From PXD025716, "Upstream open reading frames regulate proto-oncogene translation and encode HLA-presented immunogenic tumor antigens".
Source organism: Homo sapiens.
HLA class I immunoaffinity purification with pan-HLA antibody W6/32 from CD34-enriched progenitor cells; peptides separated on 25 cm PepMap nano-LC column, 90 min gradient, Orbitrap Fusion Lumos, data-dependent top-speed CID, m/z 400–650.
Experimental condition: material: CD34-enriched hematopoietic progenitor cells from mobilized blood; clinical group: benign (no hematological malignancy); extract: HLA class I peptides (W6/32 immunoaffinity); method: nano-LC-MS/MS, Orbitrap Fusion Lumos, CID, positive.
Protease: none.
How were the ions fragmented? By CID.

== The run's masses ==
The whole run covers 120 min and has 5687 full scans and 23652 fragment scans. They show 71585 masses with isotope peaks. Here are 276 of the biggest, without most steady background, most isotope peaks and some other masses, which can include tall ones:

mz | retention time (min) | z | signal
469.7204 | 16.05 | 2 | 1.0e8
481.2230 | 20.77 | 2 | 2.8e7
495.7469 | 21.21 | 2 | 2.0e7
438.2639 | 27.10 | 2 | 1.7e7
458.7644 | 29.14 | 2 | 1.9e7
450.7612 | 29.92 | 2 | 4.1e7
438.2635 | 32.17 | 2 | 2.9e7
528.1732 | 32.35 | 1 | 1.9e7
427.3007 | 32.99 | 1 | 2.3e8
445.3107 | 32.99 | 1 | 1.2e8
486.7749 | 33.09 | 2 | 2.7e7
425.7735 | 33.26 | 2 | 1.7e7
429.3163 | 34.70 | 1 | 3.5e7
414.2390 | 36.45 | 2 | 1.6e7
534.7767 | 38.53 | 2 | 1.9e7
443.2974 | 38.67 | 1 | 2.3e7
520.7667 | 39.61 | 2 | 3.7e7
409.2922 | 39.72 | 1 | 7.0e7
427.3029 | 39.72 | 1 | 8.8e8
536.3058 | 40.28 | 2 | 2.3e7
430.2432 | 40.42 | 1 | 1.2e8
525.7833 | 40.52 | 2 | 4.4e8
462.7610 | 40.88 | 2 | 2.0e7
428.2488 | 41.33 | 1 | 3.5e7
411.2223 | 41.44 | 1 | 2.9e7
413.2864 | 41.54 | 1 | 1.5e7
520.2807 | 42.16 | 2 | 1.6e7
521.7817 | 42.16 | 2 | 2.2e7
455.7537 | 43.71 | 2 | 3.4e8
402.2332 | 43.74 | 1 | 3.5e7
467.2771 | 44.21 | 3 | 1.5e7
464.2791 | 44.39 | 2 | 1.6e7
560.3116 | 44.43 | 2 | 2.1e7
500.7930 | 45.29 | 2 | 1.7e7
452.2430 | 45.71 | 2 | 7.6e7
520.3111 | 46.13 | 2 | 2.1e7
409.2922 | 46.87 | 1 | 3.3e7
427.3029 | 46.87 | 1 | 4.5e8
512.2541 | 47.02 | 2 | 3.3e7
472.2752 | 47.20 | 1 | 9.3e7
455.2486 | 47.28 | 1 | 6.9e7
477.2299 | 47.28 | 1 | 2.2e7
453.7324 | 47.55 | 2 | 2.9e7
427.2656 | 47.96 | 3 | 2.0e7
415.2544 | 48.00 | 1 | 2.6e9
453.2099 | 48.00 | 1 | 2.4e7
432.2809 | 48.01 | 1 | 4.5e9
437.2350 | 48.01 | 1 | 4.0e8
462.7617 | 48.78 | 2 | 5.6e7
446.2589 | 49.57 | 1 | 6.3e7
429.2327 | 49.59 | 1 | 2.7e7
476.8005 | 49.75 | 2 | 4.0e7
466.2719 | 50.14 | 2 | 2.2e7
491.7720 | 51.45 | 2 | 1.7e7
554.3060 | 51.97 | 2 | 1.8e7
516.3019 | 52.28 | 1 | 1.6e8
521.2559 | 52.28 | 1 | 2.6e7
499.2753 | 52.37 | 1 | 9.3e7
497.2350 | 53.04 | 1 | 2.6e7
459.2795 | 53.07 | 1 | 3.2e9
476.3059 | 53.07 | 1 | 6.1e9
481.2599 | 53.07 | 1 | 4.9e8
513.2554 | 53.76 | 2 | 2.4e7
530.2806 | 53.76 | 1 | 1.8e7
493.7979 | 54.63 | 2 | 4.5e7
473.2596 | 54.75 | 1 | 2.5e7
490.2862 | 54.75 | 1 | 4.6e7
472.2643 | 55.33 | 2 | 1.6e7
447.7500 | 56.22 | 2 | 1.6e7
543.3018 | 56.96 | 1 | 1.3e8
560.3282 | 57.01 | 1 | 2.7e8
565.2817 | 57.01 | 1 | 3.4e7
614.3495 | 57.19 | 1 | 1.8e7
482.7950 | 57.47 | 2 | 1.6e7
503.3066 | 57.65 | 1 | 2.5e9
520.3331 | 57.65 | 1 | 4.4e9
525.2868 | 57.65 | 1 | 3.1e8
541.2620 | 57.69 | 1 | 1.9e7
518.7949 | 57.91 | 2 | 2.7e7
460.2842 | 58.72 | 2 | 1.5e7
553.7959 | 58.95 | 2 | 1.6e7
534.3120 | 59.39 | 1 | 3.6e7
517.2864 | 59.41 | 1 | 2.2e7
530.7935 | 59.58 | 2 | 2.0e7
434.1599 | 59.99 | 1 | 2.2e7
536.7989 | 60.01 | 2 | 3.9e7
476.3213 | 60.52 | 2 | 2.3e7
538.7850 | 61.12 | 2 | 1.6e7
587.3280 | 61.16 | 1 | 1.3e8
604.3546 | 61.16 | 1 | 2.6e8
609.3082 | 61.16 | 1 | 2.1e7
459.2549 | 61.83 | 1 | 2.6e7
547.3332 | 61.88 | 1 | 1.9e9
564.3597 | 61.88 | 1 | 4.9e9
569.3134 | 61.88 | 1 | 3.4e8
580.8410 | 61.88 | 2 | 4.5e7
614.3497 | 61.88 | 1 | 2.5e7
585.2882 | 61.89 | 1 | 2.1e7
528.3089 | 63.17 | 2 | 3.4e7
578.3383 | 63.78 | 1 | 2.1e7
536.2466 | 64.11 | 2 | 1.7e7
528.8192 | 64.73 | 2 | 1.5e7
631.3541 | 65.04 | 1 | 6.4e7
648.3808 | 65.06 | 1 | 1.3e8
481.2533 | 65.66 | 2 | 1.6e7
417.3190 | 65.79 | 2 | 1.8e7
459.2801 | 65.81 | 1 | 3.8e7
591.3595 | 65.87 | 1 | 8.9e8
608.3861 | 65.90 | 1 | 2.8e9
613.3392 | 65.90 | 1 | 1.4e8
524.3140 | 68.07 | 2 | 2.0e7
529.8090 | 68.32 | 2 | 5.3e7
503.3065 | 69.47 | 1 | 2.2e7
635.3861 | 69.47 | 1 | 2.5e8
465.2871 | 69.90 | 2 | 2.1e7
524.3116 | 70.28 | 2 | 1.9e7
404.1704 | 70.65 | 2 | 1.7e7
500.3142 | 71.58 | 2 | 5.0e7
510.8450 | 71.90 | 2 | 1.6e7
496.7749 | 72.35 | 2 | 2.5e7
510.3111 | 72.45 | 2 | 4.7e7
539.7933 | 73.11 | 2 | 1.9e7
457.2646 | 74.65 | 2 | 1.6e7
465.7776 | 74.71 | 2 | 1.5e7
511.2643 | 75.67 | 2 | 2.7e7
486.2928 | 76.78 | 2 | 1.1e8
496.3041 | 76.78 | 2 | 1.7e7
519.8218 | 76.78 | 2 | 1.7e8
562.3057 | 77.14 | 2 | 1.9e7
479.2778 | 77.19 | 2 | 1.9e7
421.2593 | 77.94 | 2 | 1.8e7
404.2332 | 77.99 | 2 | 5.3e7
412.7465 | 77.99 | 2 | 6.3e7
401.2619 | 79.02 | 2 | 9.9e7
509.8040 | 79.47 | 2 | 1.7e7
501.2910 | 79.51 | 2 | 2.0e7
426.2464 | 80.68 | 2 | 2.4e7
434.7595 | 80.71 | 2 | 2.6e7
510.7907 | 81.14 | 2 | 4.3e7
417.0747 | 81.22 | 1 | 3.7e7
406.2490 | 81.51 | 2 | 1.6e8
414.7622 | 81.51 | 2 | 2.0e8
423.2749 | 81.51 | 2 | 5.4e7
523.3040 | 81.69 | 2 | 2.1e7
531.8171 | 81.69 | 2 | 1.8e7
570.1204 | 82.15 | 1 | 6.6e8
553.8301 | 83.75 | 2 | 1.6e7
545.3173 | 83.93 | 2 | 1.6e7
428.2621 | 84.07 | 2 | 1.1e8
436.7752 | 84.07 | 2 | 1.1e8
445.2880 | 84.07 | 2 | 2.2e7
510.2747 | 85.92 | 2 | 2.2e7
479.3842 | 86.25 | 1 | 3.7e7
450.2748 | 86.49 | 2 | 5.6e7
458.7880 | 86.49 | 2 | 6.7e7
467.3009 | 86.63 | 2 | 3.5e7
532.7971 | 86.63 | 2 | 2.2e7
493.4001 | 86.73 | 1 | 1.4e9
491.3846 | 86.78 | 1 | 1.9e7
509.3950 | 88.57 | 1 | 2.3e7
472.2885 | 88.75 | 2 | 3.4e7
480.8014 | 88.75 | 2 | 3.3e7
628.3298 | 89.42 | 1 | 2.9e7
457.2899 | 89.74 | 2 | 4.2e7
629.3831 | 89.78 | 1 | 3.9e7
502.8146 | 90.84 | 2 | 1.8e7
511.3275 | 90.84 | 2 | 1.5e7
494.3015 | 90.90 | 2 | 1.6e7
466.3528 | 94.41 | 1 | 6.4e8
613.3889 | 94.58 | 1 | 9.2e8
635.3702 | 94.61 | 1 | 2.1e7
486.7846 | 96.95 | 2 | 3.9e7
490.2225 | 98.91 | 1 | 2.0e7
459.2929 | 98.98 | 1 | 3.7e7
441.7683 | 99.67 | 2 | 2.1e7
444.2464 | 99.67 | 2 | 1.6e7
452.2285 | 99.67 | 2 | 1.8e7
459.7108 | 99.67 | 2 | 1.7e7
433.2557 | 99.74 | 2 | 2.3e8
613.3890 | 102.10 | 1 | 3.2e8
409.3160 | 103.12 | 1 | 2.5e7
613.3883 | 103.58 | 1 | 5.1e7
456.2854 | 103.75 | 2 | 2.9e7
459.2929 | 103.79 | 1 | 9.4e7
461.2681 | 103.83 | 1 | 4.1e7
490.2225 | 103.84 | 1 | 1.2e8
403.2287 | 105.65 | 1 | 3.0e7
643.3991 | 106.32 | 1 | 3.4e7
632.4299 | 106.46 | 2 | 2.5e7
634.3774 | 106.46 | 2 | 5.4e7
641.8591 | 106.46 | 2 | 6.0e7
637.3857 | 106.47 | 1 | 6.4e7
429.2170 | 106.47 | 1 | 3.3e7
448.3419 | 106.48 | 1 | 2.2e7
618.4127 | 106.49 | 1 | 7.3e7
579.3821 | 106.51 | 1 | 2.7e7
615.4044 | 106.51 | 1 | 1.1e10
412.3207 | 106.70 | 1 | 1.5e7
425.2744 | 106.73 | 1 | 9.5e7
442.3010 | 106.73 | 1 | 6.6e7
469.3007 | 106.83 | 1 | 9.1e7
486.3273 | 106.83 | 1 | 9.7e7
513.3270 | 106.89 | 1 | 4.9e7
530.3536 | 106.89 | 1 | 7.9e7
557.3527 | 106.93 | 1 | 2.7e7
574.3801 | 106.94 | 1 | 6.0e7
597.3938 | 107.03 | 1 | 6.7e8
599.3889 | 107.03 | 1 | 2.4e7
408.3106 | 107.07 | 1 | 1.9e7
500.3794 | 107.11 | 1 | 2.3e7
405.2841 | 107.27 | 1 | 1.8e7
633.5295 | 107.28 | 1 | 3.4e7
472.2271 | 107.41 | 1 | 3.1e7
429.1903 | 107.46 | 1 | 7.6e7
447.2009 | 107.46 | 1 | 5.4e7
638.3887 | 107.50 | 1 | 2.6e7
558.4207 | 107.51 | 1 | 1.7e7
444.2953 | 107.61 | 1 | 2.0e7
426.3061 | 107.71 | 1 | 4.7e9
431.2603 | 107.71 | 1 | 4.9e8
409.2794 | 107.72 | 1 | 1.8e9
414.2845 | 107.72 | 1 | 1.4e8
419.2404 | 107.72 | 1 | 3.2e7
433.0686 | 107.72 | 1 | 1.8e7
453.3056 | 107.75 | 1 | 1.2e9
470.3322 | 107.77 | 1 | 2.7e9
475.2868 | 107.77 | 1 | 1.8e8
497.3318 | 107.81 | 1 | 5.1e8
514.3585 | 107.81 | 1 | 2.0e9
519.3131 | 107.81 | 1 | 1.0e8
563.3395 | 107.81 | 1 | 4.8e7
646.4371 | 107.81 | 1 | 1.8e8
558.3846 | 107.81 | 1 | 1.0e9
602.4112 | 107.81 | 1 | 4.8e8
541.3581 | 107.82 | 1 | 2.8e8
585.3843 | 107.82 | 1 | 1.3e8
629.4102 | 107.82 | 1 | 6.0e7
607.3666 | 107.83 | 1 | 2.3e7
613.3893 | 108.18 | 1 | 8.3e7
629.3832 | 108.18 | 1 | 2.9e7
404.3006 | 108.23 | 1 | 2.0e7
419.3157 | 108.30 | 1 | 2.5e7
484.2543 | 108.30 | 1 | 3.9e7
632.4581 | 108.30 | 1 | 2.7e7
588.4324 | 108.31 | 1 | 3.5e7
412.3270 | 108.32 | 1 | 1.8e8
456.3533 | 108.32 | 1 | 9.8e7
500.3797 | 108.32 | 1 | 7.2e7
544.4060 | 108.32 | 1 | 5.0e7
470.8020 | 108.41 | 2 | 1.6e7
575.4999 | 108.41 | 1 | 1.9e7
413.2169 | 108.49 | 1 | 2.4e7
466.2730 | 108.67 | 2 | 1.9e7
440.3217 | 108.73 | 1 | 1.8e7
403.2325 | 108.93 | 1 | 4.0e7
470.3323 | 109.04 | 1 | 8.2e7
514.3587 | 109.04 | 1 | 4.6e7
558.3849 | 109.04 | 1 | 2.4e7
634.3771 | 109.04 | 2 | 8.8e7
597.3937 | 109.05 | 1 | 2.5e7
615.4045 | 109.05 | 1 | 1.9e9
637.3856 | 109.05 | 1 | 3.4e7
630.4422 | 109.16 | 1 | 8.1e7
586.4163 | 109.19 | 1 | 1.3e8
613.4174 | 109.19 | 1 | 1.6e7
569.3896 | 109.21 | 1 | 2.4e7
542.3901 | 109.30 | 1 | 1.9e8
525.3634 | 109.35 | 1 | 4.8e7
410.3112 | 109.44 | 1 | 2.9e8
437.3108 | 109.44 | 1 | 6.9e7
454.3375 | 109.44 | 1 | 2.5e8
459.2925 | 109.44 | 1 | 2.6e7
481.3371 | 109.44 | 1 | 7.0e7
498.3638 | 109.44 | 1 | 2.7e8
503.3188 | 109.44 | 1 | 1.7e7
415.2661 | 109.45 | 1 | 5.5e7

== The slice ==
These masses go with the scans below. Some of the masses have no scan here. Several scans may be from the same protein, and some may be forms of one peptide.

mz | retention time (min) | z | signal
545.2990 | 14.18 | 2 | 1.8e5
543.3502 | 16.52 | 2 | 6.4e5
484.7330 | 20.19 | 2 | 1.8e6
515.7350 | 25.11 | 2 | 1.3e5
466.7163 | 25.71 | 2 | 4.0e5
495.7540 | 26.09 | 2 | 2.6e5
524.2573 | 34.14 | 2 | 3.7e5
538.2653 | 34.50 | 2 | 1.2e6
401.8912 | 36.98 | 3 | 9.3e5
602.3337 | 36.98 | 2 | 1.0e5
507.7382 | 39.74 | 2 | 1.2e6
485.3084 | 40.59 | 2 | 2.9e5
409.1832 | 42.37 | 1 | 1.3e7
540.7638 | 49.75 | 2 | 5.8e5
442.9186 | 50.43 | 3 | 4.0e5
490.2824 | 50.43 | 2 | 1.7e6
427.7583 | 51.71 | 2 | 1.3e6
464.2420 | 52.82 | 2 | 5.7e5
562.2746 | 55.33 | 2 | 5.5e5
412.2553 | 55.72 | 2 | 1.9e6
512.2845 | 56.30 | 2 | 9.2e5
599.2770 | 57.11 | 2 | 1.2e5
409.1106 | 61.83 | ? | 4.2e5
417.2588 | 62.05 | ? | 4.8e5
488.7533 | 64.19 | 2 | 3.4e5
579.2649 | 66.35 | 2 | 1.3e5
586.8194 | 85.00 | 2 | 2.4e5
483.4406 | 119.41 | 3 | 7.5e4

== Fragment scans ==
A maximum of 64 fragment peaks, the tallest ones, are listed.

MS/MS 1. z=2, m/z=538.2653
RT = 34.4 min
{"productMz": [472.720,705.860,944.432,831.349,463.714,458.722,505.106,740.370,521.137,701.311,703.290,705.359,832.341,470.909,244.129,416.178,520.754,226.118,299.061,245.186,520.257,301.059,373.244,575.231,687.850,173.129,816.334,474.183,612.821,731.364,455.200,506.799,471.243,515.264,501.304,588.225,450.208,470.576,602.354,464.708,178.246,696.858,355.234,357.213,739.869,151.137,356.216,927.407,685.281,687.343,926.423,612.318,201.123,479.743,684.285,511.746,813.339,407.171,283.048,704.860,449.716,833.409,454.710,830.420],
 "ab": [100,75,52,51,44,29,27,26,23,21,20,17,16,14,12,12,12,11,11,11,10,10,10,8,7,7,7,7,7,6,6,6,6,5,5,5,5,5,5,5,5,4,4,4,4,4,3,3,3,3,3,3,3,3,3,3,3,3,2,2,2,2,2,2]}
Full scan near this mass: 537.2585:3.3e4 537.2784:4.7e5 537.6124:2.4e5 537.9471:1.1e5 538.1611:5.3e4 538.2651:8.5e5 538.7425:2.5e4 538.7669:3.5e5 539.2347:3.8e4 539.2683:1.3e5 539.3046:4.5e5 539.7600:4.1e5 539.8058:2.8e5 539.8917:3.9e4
Peptide: DKDDTQQIL, very high
Source protein: N-myc-interactor (NMI, Q13287)
Fragment ions:
226.12	b2-H2O
244.13	b2
245.19	y2
355.23	y3-H2O
356.22	y3-NH3
373.24	y3
407.17	b7-H2O++
416.18	b7++
463.71	b8-H2O++
472.72	b8++
474.18	b4
501.30	y4
575.23	b5
602.35	y5
685.28	b6-H2O
703.29	b6
813.34	b7-H2O
831.35	b7
926.42	b8-H2O
927.41	b8-NH3
944.43	b8

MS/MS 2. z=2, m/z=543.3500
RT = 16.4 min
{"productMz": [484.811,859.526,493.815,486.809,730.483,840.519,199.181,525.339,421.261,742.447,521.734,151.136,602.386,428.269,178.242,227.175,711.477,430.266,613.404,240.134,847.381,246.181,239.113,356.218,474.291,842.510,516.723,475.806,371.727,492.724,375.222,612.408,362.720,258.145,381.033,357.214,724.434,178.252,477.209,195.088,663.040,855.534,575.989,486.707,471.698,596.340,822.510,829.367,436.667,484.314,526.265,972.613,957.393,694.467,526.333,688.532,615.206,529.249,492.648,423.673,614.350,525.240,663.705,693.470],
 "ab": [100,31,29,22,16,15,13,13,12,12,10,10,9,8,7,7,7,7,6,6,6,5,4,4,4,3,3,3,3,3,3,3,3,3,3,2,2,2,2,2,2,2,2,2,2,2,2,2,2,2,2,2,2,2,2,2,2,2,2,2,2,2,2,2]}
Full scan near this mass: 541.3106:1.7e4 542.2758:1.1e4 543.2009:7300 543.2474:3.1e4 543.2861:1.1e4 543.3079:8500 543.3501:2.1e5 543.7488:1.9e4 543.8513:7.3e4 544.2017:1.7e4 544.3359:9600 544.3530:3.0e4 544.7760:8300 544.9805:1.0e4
Peptide: ILEKKVEKV, very high
Source protein: Heat shock protein HSP 90-alpha (HSP90AA1, P07900)
Fragment ions:
199.18	a2
227.18	b2
240.13	int(EK-H2O)
246.18	y2
258.15	int(EK)
356.22	b3
357.21	y3-H2O
375.22	y3
421.26	y7-H2O++
430.27	y7++
474.29	y4
475.81	b8-H2O++
484.31	b4
484.81	b8++
486.81	y8++
602.39	y5
612.41	b5
693.47	b6-H2O
711.48	b6
730.48	y6
822.51	b7-H2O
840.52	b7
859.53	y7
972.61	y8

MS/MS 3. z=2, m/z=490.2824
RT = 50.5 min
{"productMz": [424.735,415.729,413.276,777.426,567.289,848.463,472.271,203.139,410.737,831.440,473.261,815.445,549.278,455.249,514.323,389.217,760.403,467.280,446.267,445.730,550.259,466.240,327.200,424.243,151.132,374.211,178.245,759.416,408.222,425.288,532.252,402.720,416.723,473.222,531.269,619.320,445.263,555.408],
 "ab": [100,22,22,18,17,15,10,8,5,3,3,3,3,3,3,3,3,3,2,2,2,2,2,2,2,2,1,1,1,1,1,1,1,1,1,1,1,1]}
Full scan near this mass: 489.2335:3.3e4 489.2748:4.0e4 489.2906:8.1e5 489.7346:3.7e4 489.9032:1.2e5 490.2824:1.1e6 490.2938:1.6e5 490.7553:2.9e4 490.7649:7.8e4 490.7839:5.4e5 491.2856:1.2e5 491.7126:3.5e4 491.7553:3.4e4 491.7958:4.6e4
Peptide: QHSITPLAL, very high
Source protein: Tensin-3 (TNS3, Q68CZ2)
Fragment ions:
203.14	y2
389.22	b7++
413.28	y4
415.73	b8-H2O++
424.74	b8++
466.24	b4
514.32	y5
549.28	b5-H2O
550.26	b5-NH3
567.29	b5
759.42	b7-H2O
760.40	b7-NH3
777.43	b7
831.44	b8-NH3
848.46	b8

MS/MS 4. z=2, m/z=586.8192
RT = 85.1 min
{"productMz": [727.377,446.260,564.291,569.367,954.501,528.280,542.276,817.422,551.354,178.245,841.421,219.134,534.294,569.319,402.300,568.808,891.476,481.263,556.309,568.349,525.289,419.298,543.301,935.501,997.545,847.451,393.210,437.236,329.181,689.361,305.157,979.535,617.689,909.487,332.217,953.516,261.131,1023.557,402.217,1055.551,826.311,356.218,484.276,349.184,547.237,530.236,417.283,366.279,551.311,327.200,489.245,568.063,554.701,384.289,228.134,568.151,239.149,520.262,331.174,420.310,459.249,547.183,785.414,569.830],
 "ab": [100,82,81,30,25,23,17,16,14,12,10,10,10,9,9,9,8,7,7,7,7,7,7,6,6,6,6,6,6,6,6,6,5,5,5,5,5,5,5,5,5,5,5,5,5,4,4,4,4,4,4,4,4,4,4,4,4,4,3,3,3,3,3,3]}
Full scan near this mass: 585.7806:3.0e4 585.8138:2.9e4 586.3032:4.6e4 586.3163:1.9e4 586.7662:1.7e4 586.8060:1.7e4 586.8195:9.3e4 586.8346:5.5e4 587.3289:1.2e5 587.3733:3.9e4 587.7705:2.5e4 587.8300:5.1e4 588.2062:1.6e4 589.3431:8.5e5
Peptide: ELIQGWNITV, very high
Source protein: Protein-tyrosine kinase 2-beta (PTK2B, Q14289)
Fragment ions:
219.13	y2
329.18	int(NIT)
332.22	y3
356.22	b3
446.26	y4
484.28	b4
689.36	y6
727.38	b6
817.42	y7
841.42	b7
954.50	b8
1055.55	b9

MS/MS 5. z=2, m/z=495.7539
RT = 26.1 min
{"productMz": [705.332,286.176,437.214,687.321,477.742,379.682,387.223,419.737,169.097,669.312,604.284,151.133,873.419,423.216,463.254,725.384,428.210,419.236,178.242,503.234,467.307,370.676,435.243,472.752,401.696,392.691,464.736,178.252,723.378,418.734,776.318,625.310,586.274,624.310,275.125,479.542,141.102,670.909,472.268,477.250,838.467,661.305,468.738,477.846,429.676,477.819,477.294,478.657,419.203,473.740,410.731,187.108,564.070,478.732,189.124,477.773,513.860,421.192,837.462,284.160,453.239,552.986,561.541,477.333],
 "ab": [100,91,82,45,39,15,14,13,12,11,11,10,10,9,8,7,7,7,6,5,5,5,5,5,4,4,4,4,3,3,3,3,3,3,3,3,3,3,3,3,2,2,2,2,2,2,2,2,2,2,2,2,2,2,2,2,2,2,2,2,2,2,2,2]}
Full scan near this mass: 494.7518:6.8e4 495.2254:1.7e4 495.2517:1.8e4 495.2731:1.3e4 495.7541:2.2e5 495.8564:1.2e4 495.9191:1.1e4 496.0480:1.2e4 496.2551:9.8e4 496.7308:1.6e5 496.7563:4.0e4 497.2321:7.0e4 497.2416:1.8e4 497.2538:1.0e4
Peptide: HHDLTTPAV, very high
Source protein: Nuclear protein MDM1 (MDM1, Q8TC05)
Fragment ions:
141.10	int(PA-CO)
169.10	int(PA)
189.12	y2
275.13	b2
286.18	y3
387.22	y4
392.69	b7-H2O++
401.70	b7++
428.21	b8-H2O++
437.21	b8++
503.23	b4
586.27	b5-H2O
604.28	b5
687.32	b6-H2O
705.33	b6
873.42	b8

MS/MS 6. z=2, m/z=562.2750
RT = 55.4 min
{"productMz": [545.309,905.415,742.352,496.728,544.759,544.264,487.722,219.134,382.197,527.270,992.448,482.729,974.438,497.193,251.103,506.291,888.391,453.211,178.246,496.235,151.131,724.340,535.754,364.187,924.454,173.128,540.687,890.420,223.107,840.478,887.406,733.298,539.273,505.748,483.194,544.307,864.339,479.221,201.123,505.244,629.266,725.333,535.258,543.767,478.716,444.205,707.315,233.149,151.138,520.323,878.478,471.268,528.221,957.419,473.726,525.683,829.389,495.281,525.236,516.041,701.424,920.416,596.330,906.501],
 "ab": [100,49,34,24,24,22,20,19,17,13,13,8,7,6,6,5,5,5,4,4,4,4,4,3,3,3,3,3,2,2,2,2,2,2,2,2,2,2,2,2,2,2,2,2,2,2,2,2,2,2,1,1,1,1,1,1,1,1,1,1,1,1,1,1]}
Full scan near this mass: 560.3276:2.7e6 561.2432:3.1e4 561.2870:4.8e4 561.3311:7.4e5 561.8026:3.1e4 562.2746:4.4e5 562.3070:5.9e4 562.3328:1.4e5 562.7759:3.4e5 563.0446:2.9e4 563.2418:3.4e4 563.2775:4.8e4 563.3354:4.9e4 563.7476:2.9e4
Peptide: QHFDTIYSI, very high
Source protein: Condensin complex subunit 1 (NCAPD2, Q15021)
Fragment ions:
201.12	y2-H2O
219.13	y2
223.11	int(YS-CO)
251.10	int(YS)
364.19	y3-H2O
382.20	y3
444.21	b7-H2O++
453.21	b7++
487.72	b8-H2O++
495.28	y4
496.73	b8++
528.22	b4
596.33	y5
629.27	b5
724.34	b6-H2O
742.35	b6
887.41	b7-H2O
888.39	b7-NH3
905.42	b7
974.44	b8-H2O
992.45	b8

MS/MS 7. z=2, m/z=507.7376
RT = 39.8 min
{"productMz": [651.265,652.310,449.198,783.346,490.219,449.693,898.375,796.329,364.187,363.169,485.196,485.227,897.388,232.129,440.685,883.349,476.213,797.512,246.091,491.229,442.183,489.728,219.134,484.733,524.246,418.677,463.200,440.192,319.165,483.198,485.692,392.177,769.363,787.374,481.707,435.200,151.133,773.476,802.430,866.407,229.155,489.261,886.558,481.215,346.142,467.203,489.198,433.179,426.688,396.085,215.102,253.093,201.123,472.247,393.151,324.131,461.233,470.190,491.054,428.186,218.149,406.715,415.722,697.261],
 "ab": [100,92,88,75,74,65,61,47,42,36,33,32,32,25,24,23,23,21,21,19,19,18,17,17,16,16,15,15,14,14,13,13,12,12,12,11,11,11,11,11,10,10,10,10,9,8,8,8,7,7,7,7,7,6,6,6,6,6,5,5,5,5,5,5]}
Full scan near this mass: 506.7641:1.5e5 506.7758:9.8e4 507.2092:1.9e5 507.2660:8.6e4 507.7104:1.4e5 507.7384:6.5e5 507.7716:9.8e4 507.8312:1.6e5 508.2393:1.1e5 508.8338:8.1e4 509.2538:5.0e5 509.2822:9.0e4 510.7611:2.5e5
Peptide: DHASIQMNV, very high
Source protein: Small ribosomal subunit protein eS21 (RPS21, P63220)
Fragment ions:
215.10	y2-NH3
232.13	y2
253.09	b2
324.13	b3
346.14	y3-NH3
363.17	y3
392.18	b7++
393.15	b4-H2O
440.19	b8-H2O++
440.69	b8-NH3++
449.20	b8++
491.23	y4
524.25	b5
652.31	b6
783.35	b7
897.39	b8

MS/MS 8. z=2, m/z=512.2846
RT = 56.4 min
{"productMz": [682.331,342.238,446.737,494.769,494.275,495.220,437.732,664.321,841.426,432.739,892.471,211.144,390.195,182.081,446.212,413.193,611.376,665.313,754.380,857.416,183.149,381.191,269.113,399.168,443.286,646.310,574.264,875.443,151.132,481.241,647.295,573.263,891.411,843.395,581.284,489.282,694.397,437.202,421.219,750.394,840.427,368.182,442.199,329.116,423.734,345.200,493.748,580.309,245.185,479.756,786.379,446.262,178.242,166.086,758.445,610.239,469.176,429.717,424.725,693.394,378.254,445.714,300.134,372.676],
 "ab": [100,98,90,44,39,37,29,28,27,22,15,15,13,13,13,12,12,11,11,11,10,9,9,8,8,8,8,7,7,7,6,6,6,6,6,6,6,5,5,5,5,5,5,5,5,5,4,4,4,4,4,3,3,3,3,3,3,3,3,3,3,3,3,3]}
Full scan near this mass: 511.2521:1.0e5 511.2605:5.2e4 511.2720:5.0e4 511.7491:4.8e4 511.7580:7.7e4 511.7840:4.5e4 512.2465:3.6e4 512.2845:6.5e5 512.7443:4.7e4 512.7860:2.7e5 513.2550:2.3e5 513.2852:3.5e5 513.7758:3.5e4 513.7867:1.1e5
Peptide: QHFPATPLL, very high
Source protein: ATP-citrate synthase (ACLY, P53396)
Fragment ions:
183.15	int(PL-CO)
211.14	int(PL)
245.19	y2
342.24	y3
381.19	b7-H2O++
390.20	b7++
413.19	b3
437.73	b8-H2O++
443.29	y4
446.74	b8++
581.28	b5
611.38	y6
664.32	b6-H2O
682.33	b6
758.45	y7
875.44	b8-NH3
892.47	b8

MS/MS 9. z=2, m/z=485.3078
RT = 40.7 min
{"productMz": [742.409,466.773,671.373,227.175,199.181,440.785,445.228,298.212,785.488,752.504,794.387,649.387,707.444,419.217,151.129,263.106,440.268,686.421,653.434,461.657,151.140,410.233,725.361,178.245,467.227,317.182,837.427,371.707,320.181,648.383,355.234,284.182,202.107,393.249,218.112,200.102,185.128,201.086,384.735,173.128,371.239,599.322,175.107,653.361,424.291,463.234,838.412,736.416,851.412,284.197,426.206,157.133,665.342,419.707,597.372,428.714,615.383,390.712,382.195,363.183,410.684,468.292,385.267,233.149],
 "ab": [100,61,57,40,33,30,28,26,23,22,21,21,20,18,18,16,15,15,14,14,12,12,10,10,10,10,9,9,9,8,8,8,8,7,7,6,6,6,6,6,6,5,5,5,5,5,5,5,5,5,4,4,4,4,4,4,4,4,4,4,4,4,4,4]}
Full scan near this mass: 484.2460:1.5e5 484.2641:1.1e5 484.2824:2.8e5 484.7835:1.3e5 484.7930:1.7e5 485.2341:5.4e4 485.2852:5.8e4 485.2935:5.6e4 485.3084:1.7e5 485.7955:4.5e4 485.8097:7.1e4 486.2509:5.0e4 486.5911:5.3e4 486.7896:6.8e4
Peptide: ALVAKGLVQA, very high
Source protein: Aldo-keto reductase family 1 member A1 (AKR1A1, P14550)
Fragment ions:
157.13	a2
185.13	b2
200.10	y2-H2O
201.09	y2-NH3
218.11	y2
284.20	b3
317.18	y3
355.23	b4
384.74	y8-NH3++
393.25	y8++
440.79	b9++
615.38	y6
653.43	b7
686.42	y7
752.50	b8
785.49	y8

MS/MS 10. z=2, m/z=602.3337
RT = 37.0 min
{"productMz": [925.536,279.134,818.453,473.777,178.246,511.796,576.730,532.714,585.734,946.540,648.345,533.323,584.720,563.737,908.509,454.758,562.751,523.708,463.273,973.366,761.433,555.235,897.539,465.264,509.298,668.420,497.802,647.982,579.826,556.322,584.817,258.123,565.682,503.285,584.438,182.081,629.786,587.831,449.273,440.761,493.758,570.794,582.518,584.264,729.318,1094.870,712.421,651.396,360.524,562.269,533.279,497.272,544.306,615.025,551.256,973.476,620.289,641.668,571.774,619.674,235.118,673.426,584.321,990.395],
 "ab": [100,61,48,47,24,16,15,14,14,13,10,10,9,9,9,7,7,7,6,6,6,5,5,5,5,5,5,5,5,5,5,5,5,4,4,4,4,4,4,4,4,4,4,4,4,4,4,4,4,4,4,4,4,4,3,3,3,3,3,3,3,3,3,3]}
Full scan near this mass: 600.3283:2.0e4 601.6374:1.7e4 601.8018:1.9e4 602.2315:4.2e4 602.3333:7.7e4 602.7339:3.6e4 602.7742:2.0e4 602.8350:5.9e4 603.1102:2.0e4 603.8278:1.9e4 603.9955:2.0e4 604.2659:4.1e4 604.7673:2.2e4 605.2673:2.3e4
Peptide: WAKGIRNVPY, very high
Source protein: Large ribosomal subunit protein eL31 (RPL31, P62899)
Fragment ions:
182.08	y1
258.12	b2
279.13	y2
454.76	b8-NH3++
463.27	b8++
465.26	y8-NH3++
473.78	y8++
503.29	b9-NH3++
509.30	y9++
511.80	b9++
556.32	b5
648.35	y5
712.42	b6
761.43	y6
818.45	y7
897.54	a8
908.51	b8-NH3
925.54	b8
946.54	y8

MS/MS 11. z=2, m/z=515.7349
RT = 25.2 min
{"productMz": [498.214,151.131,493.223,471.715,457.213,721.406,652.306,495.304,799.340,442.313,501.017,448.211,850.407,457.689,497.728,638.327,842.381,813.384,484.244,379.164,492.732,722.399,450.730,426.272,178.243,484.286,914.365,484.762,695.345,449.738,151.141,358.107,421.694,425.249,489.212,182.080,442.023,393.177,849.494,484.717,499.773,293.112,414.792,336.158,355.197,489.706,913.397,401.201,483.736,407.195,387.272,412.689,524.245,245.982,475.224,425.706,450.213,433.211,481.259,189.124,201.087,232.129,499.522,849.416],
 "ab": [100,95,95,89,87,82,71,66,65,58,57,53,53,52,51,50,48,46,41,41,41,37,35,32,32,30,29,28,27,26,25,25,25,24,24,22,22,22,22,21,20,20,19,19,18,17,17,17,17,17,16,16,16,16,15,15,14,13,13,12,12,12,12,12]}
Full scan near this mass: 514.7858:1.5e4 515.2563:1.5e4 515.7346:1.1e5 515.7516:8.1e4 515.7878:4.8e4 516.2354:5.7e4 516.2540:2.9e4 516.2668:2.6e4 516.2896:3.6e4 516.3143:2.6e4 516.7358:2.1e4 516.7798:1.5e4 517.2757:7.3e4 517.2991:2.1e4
Compared with scan 7, the neutral mass is about 15.99 Da heavier. The peaks in common include scan 7's b5, b6 and y2. Moved by the same mass: scan 7's b7 to 799.34, y3 to 379.16.
Peptide: DHASIQM(ox)NV, high
Source protein: Small ribosomal subunit protein eS21 (RPS21, P63220)
Fragment ions:
232.13	y2
379.16	y3
483.74	precursor-CH4SO++
489.21	y4-H2O
524.25	b5
652.31	b6
799.34	b7

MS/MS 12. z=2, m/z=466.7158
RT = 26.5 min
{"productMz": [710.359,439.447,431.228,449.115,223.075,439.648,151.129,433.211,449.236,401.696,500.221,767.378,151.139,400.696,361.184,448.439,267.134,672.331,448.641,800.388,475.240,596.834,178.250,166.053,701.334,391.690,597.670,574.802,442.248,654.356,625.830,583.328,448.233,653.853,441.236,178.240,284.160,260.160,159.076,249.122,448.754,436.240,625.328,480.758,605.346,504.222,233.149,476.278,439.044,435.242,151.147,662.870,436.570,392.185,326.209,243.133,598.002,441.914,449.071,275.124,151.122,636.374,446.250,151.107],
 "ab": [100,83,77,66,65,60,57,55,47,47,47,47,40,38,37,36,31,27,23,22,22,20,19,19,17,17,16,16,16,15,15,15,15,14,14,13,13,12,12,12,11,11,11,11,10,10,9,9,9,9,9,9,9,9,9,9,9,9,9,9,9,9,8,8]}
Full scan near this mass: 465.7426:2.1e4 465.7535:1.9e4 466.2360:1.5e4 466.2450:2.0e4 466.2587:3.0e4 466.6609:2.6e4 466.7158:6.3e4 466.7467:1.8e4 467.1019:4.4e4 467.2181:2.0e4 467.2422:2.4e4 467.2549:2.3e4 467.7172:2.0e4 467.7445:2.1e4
Peptide: NRDNPLGM(ox), high
Source protein: Ubiquitin carboxyl-terminal hydrolase 4 (USP4, Q13107)
Fragment ions:
159.08	y2-CH4SO
166.05	y1
223.08	y2
433.21	y4
500.22	b4
710.36	b6
767.38	b7

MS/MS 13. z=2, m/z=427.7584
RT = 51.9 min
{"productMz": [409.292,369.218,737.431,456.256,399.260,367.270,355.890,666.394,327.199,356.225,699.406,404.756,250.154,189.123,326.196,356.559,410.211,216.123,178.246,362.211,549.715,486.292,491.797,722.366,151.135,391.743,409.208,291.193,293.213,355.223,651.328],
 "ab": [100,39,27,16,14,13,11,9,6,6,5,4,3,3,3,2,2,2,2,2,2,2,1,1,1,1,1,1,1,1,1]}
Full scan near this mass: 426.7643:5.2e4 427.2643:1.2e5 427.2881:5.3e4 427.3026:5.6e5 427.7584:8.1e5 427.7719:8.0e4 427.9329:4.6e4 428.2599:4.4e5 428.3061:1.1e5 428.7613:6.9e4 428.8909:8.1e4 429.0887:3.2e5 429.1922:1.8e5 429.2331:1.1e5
Peptide: ADRIPIAV, very low / GERLPLAV, very low / ERAVPLAV, very low / DRALPLAV, very low
Different peptides fit this precursor.
Fragment ions, assuming the first:
189.12	y2
369.22	b7++
399.26	y4
456.26	b4
666.39	b6
737.43	b7

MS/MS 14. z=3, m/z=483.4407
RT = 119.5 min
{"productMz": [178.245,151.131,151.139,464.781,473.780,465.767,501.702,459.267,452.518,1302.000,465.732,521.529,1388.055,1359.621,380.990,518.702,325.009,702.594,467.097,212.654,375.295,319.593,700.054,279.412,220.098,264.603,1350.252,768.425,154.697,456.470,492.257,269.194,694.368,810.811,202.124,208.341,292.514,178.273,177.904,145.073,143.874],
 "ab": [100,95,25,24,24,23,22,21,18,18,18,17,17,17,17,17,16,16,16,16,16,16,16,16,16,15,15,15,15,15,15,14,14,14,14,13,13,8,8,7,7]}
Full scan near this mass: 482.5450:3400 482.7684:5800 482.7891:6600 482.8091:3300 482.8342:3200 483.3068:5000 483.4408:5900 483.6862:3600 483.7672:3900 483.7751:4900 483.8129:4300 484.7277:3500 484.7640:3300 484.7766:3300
Peptide: unknown

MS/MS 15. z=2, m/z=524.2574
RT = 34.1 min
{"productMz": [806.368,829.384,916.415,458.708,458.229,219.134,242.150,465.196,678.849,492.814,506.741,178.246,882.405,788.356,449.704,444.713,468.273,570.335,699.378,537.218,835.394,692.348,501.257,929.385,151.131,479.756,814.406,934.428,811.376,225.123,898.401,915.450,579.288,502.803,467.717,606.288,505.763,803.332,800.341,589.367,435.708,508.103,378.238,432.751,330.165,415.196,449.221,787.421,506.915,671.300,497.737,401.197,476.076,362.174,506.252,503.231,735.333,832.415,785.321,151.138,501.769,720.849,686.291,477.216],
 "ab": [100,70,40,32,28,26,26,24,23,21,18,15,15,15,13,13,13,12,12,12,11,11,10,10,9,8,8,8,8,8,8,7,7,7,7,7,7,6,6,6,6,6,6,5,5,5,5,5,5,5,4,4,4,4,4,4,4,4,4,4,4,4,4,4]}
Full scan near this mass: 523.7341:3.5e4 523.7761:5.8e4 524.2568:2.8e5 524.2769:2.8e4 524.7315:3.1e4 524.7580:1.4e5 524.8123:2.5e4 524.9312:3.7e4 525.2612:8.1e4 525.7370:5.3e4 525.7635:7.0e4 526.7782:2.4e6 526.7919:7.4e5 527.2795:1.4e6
Peptide: IQAEHSYSL, very high
Source protein: Cyclic AMP-responsive element-binding protein 3-like protein 1 (CREB3L1, Q96BA8) (or a close relative)
Fragment ions:
219.13	y2
225.12	b2-NH3
242.15	b2
415.20	b7++
449.70	b8-H2O++
458.71	b8++
467.72	y8++
579.29	b5
606.29	y5
735.33	y6
788.36	y7-H2O
806.37	y7
811.38	b7-H2O
829.38	b7
898.40	b8-H2O
916.42	b8
934.43	y8
Probable co-eluting peptide: TRAQIEDTL/2 at m/z 523.78, with y4 477.22, b5 570.34, b6 699.38, b7 814.41, b8 915.45

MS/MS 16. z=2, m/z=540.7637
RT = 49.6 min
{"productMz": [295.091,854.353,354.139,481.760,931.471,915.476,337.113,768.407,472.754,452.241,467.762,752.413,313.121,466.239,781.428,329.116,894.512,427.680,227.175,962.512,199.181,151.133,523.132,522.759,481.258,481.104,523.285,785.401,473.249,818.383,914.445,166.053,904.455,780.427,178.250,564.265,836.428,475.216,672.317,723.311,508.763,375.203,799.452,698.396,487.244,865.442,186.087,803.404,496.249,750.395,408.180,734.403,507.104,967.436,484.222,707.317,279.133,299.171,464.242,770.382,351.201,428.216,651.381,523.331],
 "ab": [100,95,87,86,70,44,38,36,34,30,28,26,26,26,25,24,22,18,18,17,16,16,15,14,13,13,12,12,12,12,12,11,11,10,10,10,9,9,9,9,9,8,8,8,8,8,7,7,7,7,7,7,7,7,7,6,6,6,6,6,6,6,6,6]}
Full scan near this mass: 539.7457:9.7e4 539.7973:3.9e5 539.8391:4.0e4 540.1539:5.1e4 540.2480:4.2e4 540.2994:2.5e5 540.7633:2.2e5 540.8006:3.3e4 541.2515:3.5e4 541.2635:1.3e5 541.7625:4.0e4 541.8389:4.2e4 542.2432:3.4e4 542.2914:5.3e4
Peptide: ILM(ox)GHSLYM, very high
Source protein: Protein TALPID3 (KIAA0586, Q9BVV6)
Fragment ions:
199.18	a2
227.18	b2
313.12	y2
427.68	y7++
466.24	b8++
475.22	y8-H2O++
484.22	y8++
508.76	precursor-CH4SO++
707.32	y6
750.40	b7-H2O
768.41	b7
854.35	y7
931.47	b8
967.44	y8

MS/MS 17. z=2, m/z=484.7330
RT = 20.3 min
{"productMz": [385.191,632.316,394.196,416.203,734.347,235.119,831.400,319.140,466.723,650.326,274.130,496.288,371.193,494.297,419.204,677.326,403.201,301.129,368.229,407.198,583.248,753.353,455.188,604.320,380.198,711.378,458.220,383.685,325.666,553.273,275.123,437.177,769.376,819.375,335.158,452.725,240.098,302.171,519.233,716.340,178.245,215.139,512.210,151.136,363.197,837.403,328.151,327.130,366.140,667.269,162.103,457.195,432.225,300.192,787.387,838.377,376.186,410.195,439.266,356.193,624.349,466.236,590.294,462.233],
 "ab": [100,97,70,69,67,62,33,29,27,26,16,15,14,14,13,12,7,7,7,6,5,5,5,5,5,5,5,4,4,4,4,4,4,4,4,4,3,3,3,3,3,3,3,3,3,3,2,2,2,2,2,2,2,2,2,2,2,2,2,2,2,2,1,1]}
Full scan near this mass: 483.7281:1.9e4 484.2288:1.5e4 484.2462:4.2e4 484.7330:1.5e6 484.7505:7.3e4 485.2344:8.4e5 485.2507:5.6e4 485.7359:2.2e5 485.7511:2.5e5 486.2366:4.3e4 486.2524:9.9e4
Peptide: HPGSSALHY, very high
Source protein: Branched-chain-amino-acid aminotransferase, cytosolic (BCAT1, P54687)
Fragment ions:
235.12	b2
274.13	b3-H2O
301.13	y2-H2O
319.14	y2
325.67	b7++
385.19	b8-H2O++
394.20	b8++
407.20	y8-H2O++
416.20	y8++
432.23	y3
519.23	b6-H2O
590.29	y5
632.32	b7-H2O
650.33	b7
677.33	y6
716.34	y7-H2O
734.35	y7
769.38	b8-H2O
787.39	b8
831.40	y8

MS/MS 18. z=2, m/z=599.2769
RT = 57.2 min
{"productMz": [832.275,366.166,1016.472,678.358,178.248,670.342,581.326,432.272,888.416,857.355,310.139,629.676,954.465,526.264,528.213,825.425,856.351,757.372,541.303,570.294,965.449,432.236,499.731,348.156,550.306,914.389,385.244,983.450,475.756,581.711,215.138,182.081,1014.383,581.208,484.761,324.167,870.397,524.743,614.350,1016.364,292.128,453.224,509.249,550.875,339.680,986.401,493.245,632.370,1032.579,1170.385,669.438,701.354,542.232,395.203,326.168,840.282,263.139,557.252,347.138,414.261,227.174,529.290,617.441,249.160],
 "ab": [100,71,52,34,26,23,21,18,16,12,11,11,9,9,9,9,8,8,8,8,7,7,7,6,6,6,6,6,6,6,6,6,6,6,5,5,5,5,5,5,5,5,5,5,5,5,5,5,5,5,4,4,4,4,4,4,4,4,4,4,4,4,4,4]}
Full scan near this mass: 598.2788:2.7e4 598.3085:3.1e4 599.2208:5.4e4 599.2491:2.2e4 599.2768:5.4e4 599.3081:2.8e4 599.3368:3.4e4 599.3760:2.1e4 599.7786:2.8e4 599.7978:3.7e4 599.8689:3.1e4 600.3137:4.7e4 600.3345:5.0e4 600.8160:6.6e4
Peptide: SPVGSEISMQY, very high
Source protein: Protein AF-10 (MLLT10, P55197)
Fragment ions:
182.08	y1
292.13	y2-H2O
310.14	y2
347.14	int(SMQ)
528.21	y4
557.25	b6
670.34	b7
757.37	b8
870.40	b9-H2O
888.42	b9
914.39	y8
1016.47	b10

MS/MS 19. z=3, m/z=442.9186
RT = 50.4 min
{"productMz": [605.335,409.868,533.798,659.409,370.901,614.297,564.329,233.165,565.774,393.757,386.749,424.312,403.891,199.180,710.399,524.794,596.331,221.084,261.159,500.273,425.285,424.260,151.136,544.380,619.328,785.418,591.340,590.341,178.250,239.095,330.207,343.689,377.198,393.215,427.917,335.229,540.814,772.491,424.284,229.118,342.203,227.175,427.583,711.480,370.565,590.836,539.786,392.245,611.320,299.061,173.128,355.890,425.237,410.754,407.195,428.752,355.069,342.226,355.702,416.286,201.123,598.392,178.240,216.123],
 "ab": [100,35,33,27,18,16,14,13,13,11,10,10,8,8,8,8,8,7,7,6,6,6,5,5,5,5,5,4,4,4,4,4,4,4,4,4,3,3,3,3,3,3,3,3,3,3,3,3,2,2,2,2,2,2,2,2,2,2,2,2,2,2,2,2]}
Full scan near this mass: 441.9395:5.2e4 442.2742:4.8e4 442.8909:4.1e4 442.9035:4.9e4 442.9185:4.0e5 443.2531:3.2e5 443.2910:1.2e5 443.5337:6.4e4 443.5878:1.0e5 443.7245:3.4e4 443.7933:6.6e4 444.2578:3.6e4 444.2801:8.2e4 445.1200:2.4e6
Peptide: FLVHNVKELEV, very high
Source protein: Large ribosomal subunit protein eL32 (RPL32, P62910)
Fragment ions:
229.12	y2-H2O
233.17	a2
261.16	b2
342.20	y3-H2O
355.70	b6++
500.27	int(KELE)
524.79	y9-H2O++
533.80	y9++
540.81	b9++
590.34	y10++
596.33	b10-H2O++
605.34	b10++
710.40	b6

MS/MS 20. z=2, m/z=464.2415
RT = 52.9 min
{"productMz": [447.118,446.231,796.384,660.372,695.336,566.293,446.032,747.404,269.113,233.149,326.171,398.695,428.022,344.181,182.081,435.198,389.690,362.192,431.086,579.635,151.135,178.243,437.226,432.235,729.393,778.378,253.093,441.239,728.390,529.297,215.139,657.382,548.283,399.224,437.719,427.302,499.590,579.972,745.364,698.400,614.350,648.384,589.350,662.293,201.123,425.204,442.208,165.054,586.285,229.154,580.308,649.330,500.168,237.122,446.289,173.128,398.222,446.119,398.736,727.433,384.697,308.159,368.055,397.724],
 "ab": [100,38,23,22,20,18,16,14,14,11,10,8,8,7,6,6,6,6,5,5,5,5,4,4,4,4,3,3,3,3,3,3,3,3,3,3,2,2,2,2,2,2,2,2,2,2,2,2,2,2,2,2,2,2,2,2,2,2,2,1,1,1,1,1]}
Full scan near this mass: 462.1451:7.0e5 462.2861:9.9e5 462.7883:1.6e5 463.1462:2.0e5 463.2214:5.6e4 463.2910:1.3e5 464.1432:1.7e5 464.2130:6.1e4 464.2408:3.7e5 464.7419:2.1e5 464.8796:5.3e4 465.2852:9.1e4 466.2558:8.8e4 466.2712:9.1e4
Peptide: DHSIIETL, high
Source protein: Heat shock protein HSP 90-alpha (HSP90AA1, P07900)
Fragment ions:
215.14	y2-H2O
233.15	y2
253.09	b2
344.18	y3-H2O
362.19	y3
389.69	b7-H2O++
397.72	y7-H2O++
398.70	b7++
435.20	b4-H2O
548.28	b5-H2O
566.29	b5
657.38	y6-H2O
695.34	b6
778.38	b7-H2O
796.38	b7

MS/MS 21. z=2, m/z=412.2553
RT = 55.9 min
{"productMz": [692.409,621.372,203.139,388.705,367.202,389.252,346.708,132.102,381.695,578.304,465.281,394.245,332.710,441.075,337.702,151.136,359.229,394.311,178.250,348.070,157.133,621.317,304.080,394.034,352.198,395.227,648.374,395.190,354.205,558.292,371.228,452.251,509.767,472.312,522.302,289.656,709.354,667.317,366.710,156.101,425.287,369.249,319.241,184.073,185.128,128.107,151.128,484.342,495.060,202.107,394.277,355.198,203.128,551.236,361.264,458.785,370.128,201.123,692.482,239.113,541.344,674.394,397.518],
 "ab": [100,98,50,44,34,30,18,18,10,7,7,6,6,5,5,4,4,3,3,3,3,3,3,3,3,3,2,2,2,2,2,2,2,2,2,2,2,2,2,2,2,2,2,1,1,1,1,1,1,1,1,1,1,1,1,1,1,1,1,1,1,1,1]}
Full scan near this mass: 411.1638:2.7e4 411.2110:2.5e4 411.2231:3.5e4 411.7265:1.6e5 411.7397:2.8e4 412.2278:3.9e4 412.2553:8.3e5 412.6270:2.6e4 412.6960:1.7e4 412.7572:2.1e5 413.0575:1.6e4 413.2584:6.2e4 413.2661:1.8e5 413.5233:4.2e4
Peptide: THLLGVAL, very high
Source protein: Condensin complex subunit 1 (NCAPD2, Q15021)
Fragment ions:
132.10	y1
185.13	y2-H2O
203.14	y2
239.11	b2
337.70	b7-H2O++
346.71	b7++
352.20	b3
359.23	y4
465.28	b4
472.31	y5
522.30	b5
621.37	b6
674.39	b7-H2O
692.41	b7

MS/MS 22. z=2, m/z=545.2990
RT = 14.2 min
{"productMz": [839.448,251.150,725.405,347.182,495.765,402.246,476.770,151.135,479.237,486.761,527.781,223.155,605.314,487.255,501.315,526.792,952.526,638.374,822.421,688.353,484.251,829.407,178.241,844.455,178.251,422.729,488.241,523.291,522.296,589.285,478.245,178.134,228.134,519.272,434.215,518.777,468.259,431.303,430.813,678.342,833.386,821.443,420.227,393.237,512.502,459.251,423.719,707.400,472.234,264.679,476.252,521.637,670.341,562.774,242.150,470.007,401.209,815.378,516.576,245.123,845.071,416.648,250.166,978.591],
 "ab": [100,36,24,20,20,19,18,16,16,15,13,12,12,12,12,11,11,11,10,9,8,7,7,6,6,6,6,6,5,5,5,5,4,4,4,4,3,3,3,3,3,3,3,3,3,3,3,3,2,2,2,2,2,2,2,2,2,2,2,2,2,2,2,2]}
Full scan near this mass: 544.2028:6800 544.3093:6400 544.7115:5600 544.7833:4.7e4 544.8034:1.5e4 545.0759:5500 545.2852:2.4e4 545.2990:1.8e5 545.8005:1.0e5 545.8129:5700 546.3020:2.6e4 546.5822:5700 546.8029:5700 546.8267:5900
Peptide: HLNSHVRQV, very high
Source protein: Myc-associated zinc finger protein (MAZ, P56270)
Fragment ions:
223.16	a2
228.13	y2-H2O
251.15	b2
347.18	b3-H2O
393.24	int(HVR)
402.25	y3
420.23	y7++
422.73	b7++
434.22	b4-H2O
468.26	y8-NH3++
476.77	y8++
478.25	b8-NH3++
486.76	b8++
501.32	y4
589.29	b5
638.37	y5
670.34	b6-H2O
688.35	b6
707.40	y6-H2O
725.41	y6
821.44	y7-H2O
822.42	y7-NH3
839.45	y7
844.46	b7
952.53	y8

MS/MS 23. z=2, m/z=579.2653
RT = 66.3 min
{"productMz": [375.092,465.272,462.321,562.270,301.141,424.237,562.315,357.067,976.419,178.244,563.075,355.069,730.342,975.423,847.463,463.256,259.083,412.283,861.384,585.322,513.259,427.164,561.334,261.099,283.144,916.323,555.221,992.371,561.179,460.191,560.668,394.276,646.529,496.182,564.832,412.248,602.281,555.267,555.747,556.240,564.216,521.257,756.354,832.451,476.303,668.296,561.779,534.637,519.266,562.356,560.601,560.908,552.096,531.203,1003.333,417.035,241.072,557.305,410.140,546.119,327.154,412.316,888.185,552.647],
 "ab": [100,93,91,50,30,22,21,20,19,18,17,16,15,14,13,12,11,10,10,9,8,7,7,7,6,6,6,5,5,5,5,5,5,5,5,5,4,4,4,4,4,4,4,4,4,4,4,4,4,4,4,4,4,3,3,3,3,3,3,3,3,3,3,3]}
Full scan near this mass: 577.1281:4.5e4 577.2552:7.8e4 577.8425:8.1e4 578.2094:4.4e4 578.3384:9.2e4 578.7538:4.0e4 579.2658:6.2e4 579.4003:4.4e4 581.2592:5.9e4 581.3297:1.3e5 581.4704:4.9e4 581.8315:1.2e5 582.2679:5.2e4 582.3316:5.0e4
Peptide: unknown

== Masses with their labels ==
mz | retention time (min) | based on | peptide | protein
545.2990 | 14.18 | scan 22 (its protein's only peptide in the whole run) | HLNSHVRQV | MAZ (rests on one peptide)
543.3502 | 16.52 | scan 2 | ILEKKVEKV | HSP90AA1
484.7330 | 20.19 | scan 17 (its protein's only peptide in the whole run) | HPGSSALHY | BCAT1 (rests on one peptide)
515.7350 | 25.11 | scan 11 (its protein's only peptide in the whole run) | DHASIQM(ox)NV | RPS21 (rests on one peptide)
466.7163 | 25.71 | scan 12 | NRDNPLGM(ox) | USP4
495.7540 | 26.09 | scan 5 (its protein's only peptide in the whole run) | HHDLTTPAV | MDM1 (rests on one peptide)
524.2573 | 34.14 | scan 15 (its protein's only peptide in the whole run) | IQAEHSYSL | CREB3L1 (or a close relative) (rests on one peptide)
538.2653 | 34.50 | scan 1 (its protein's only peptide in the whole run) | DKDDTQQIL | NMI (rests on one peptide)
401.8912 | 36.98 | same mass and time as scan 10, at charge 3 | WAKGIRNVPY | RPL31
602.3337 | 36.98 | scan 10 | WAKGIRNVPY | RPL31
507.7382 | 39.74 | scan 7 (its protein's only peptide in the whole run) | DHASIQMNV | RPS21 (rests on one peptide)
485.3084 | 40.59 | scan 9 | ALVAKGLVQA | AKR1A1
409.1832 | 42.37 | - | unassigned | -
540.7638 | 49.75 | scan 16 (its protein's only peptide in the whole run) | ILM(ox)GHSLYM | KIAA0586 (rests on one peptide)
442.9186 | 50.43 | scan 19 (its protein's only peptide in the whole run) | FLVHNVKELEV | RPL32 (rests on one peptide)
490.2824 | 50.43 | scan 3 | QHSITPLAL | TNS3
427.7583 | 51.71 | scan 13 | ADRIPIAV (only a guess) | -
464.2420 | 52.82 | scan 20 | DHSIIETL | HSP90AA1
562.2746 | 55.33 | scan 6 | QHFDTIYSI | NCAPD2
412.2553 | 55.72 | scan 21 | THLLGVAL | NCAPD2
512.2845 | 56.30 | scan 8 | QHFPATPLL | ACLY
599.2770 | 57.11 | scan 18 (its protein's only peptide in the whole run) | SPVGSEISMQY | MLLT10 (rests on one peptide)
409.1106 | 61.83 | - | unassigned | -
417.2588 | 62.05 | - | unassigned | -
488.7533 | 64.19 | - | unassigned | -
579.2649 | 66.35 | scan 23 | unassigned | -
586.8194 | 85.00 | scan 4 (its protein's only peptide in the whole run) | ELIQGWNITV | PTK2B (rests on one peptide)
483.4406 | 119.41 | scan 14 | unassigned | -

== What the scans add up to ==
- Scans 2 and 20: 2 peptides of Heat shock protein HSP 90-alpha (HSP90AA1, P07900). These scans cover residues 578-586 and 639-646 of its 732 residues.
- Scans 6 and 21: 2 peptides of Condensin complex subunit 1 (NCAPD2, Q15021). These scans cover residues 58-66 and 224-231 of its 1401 residues.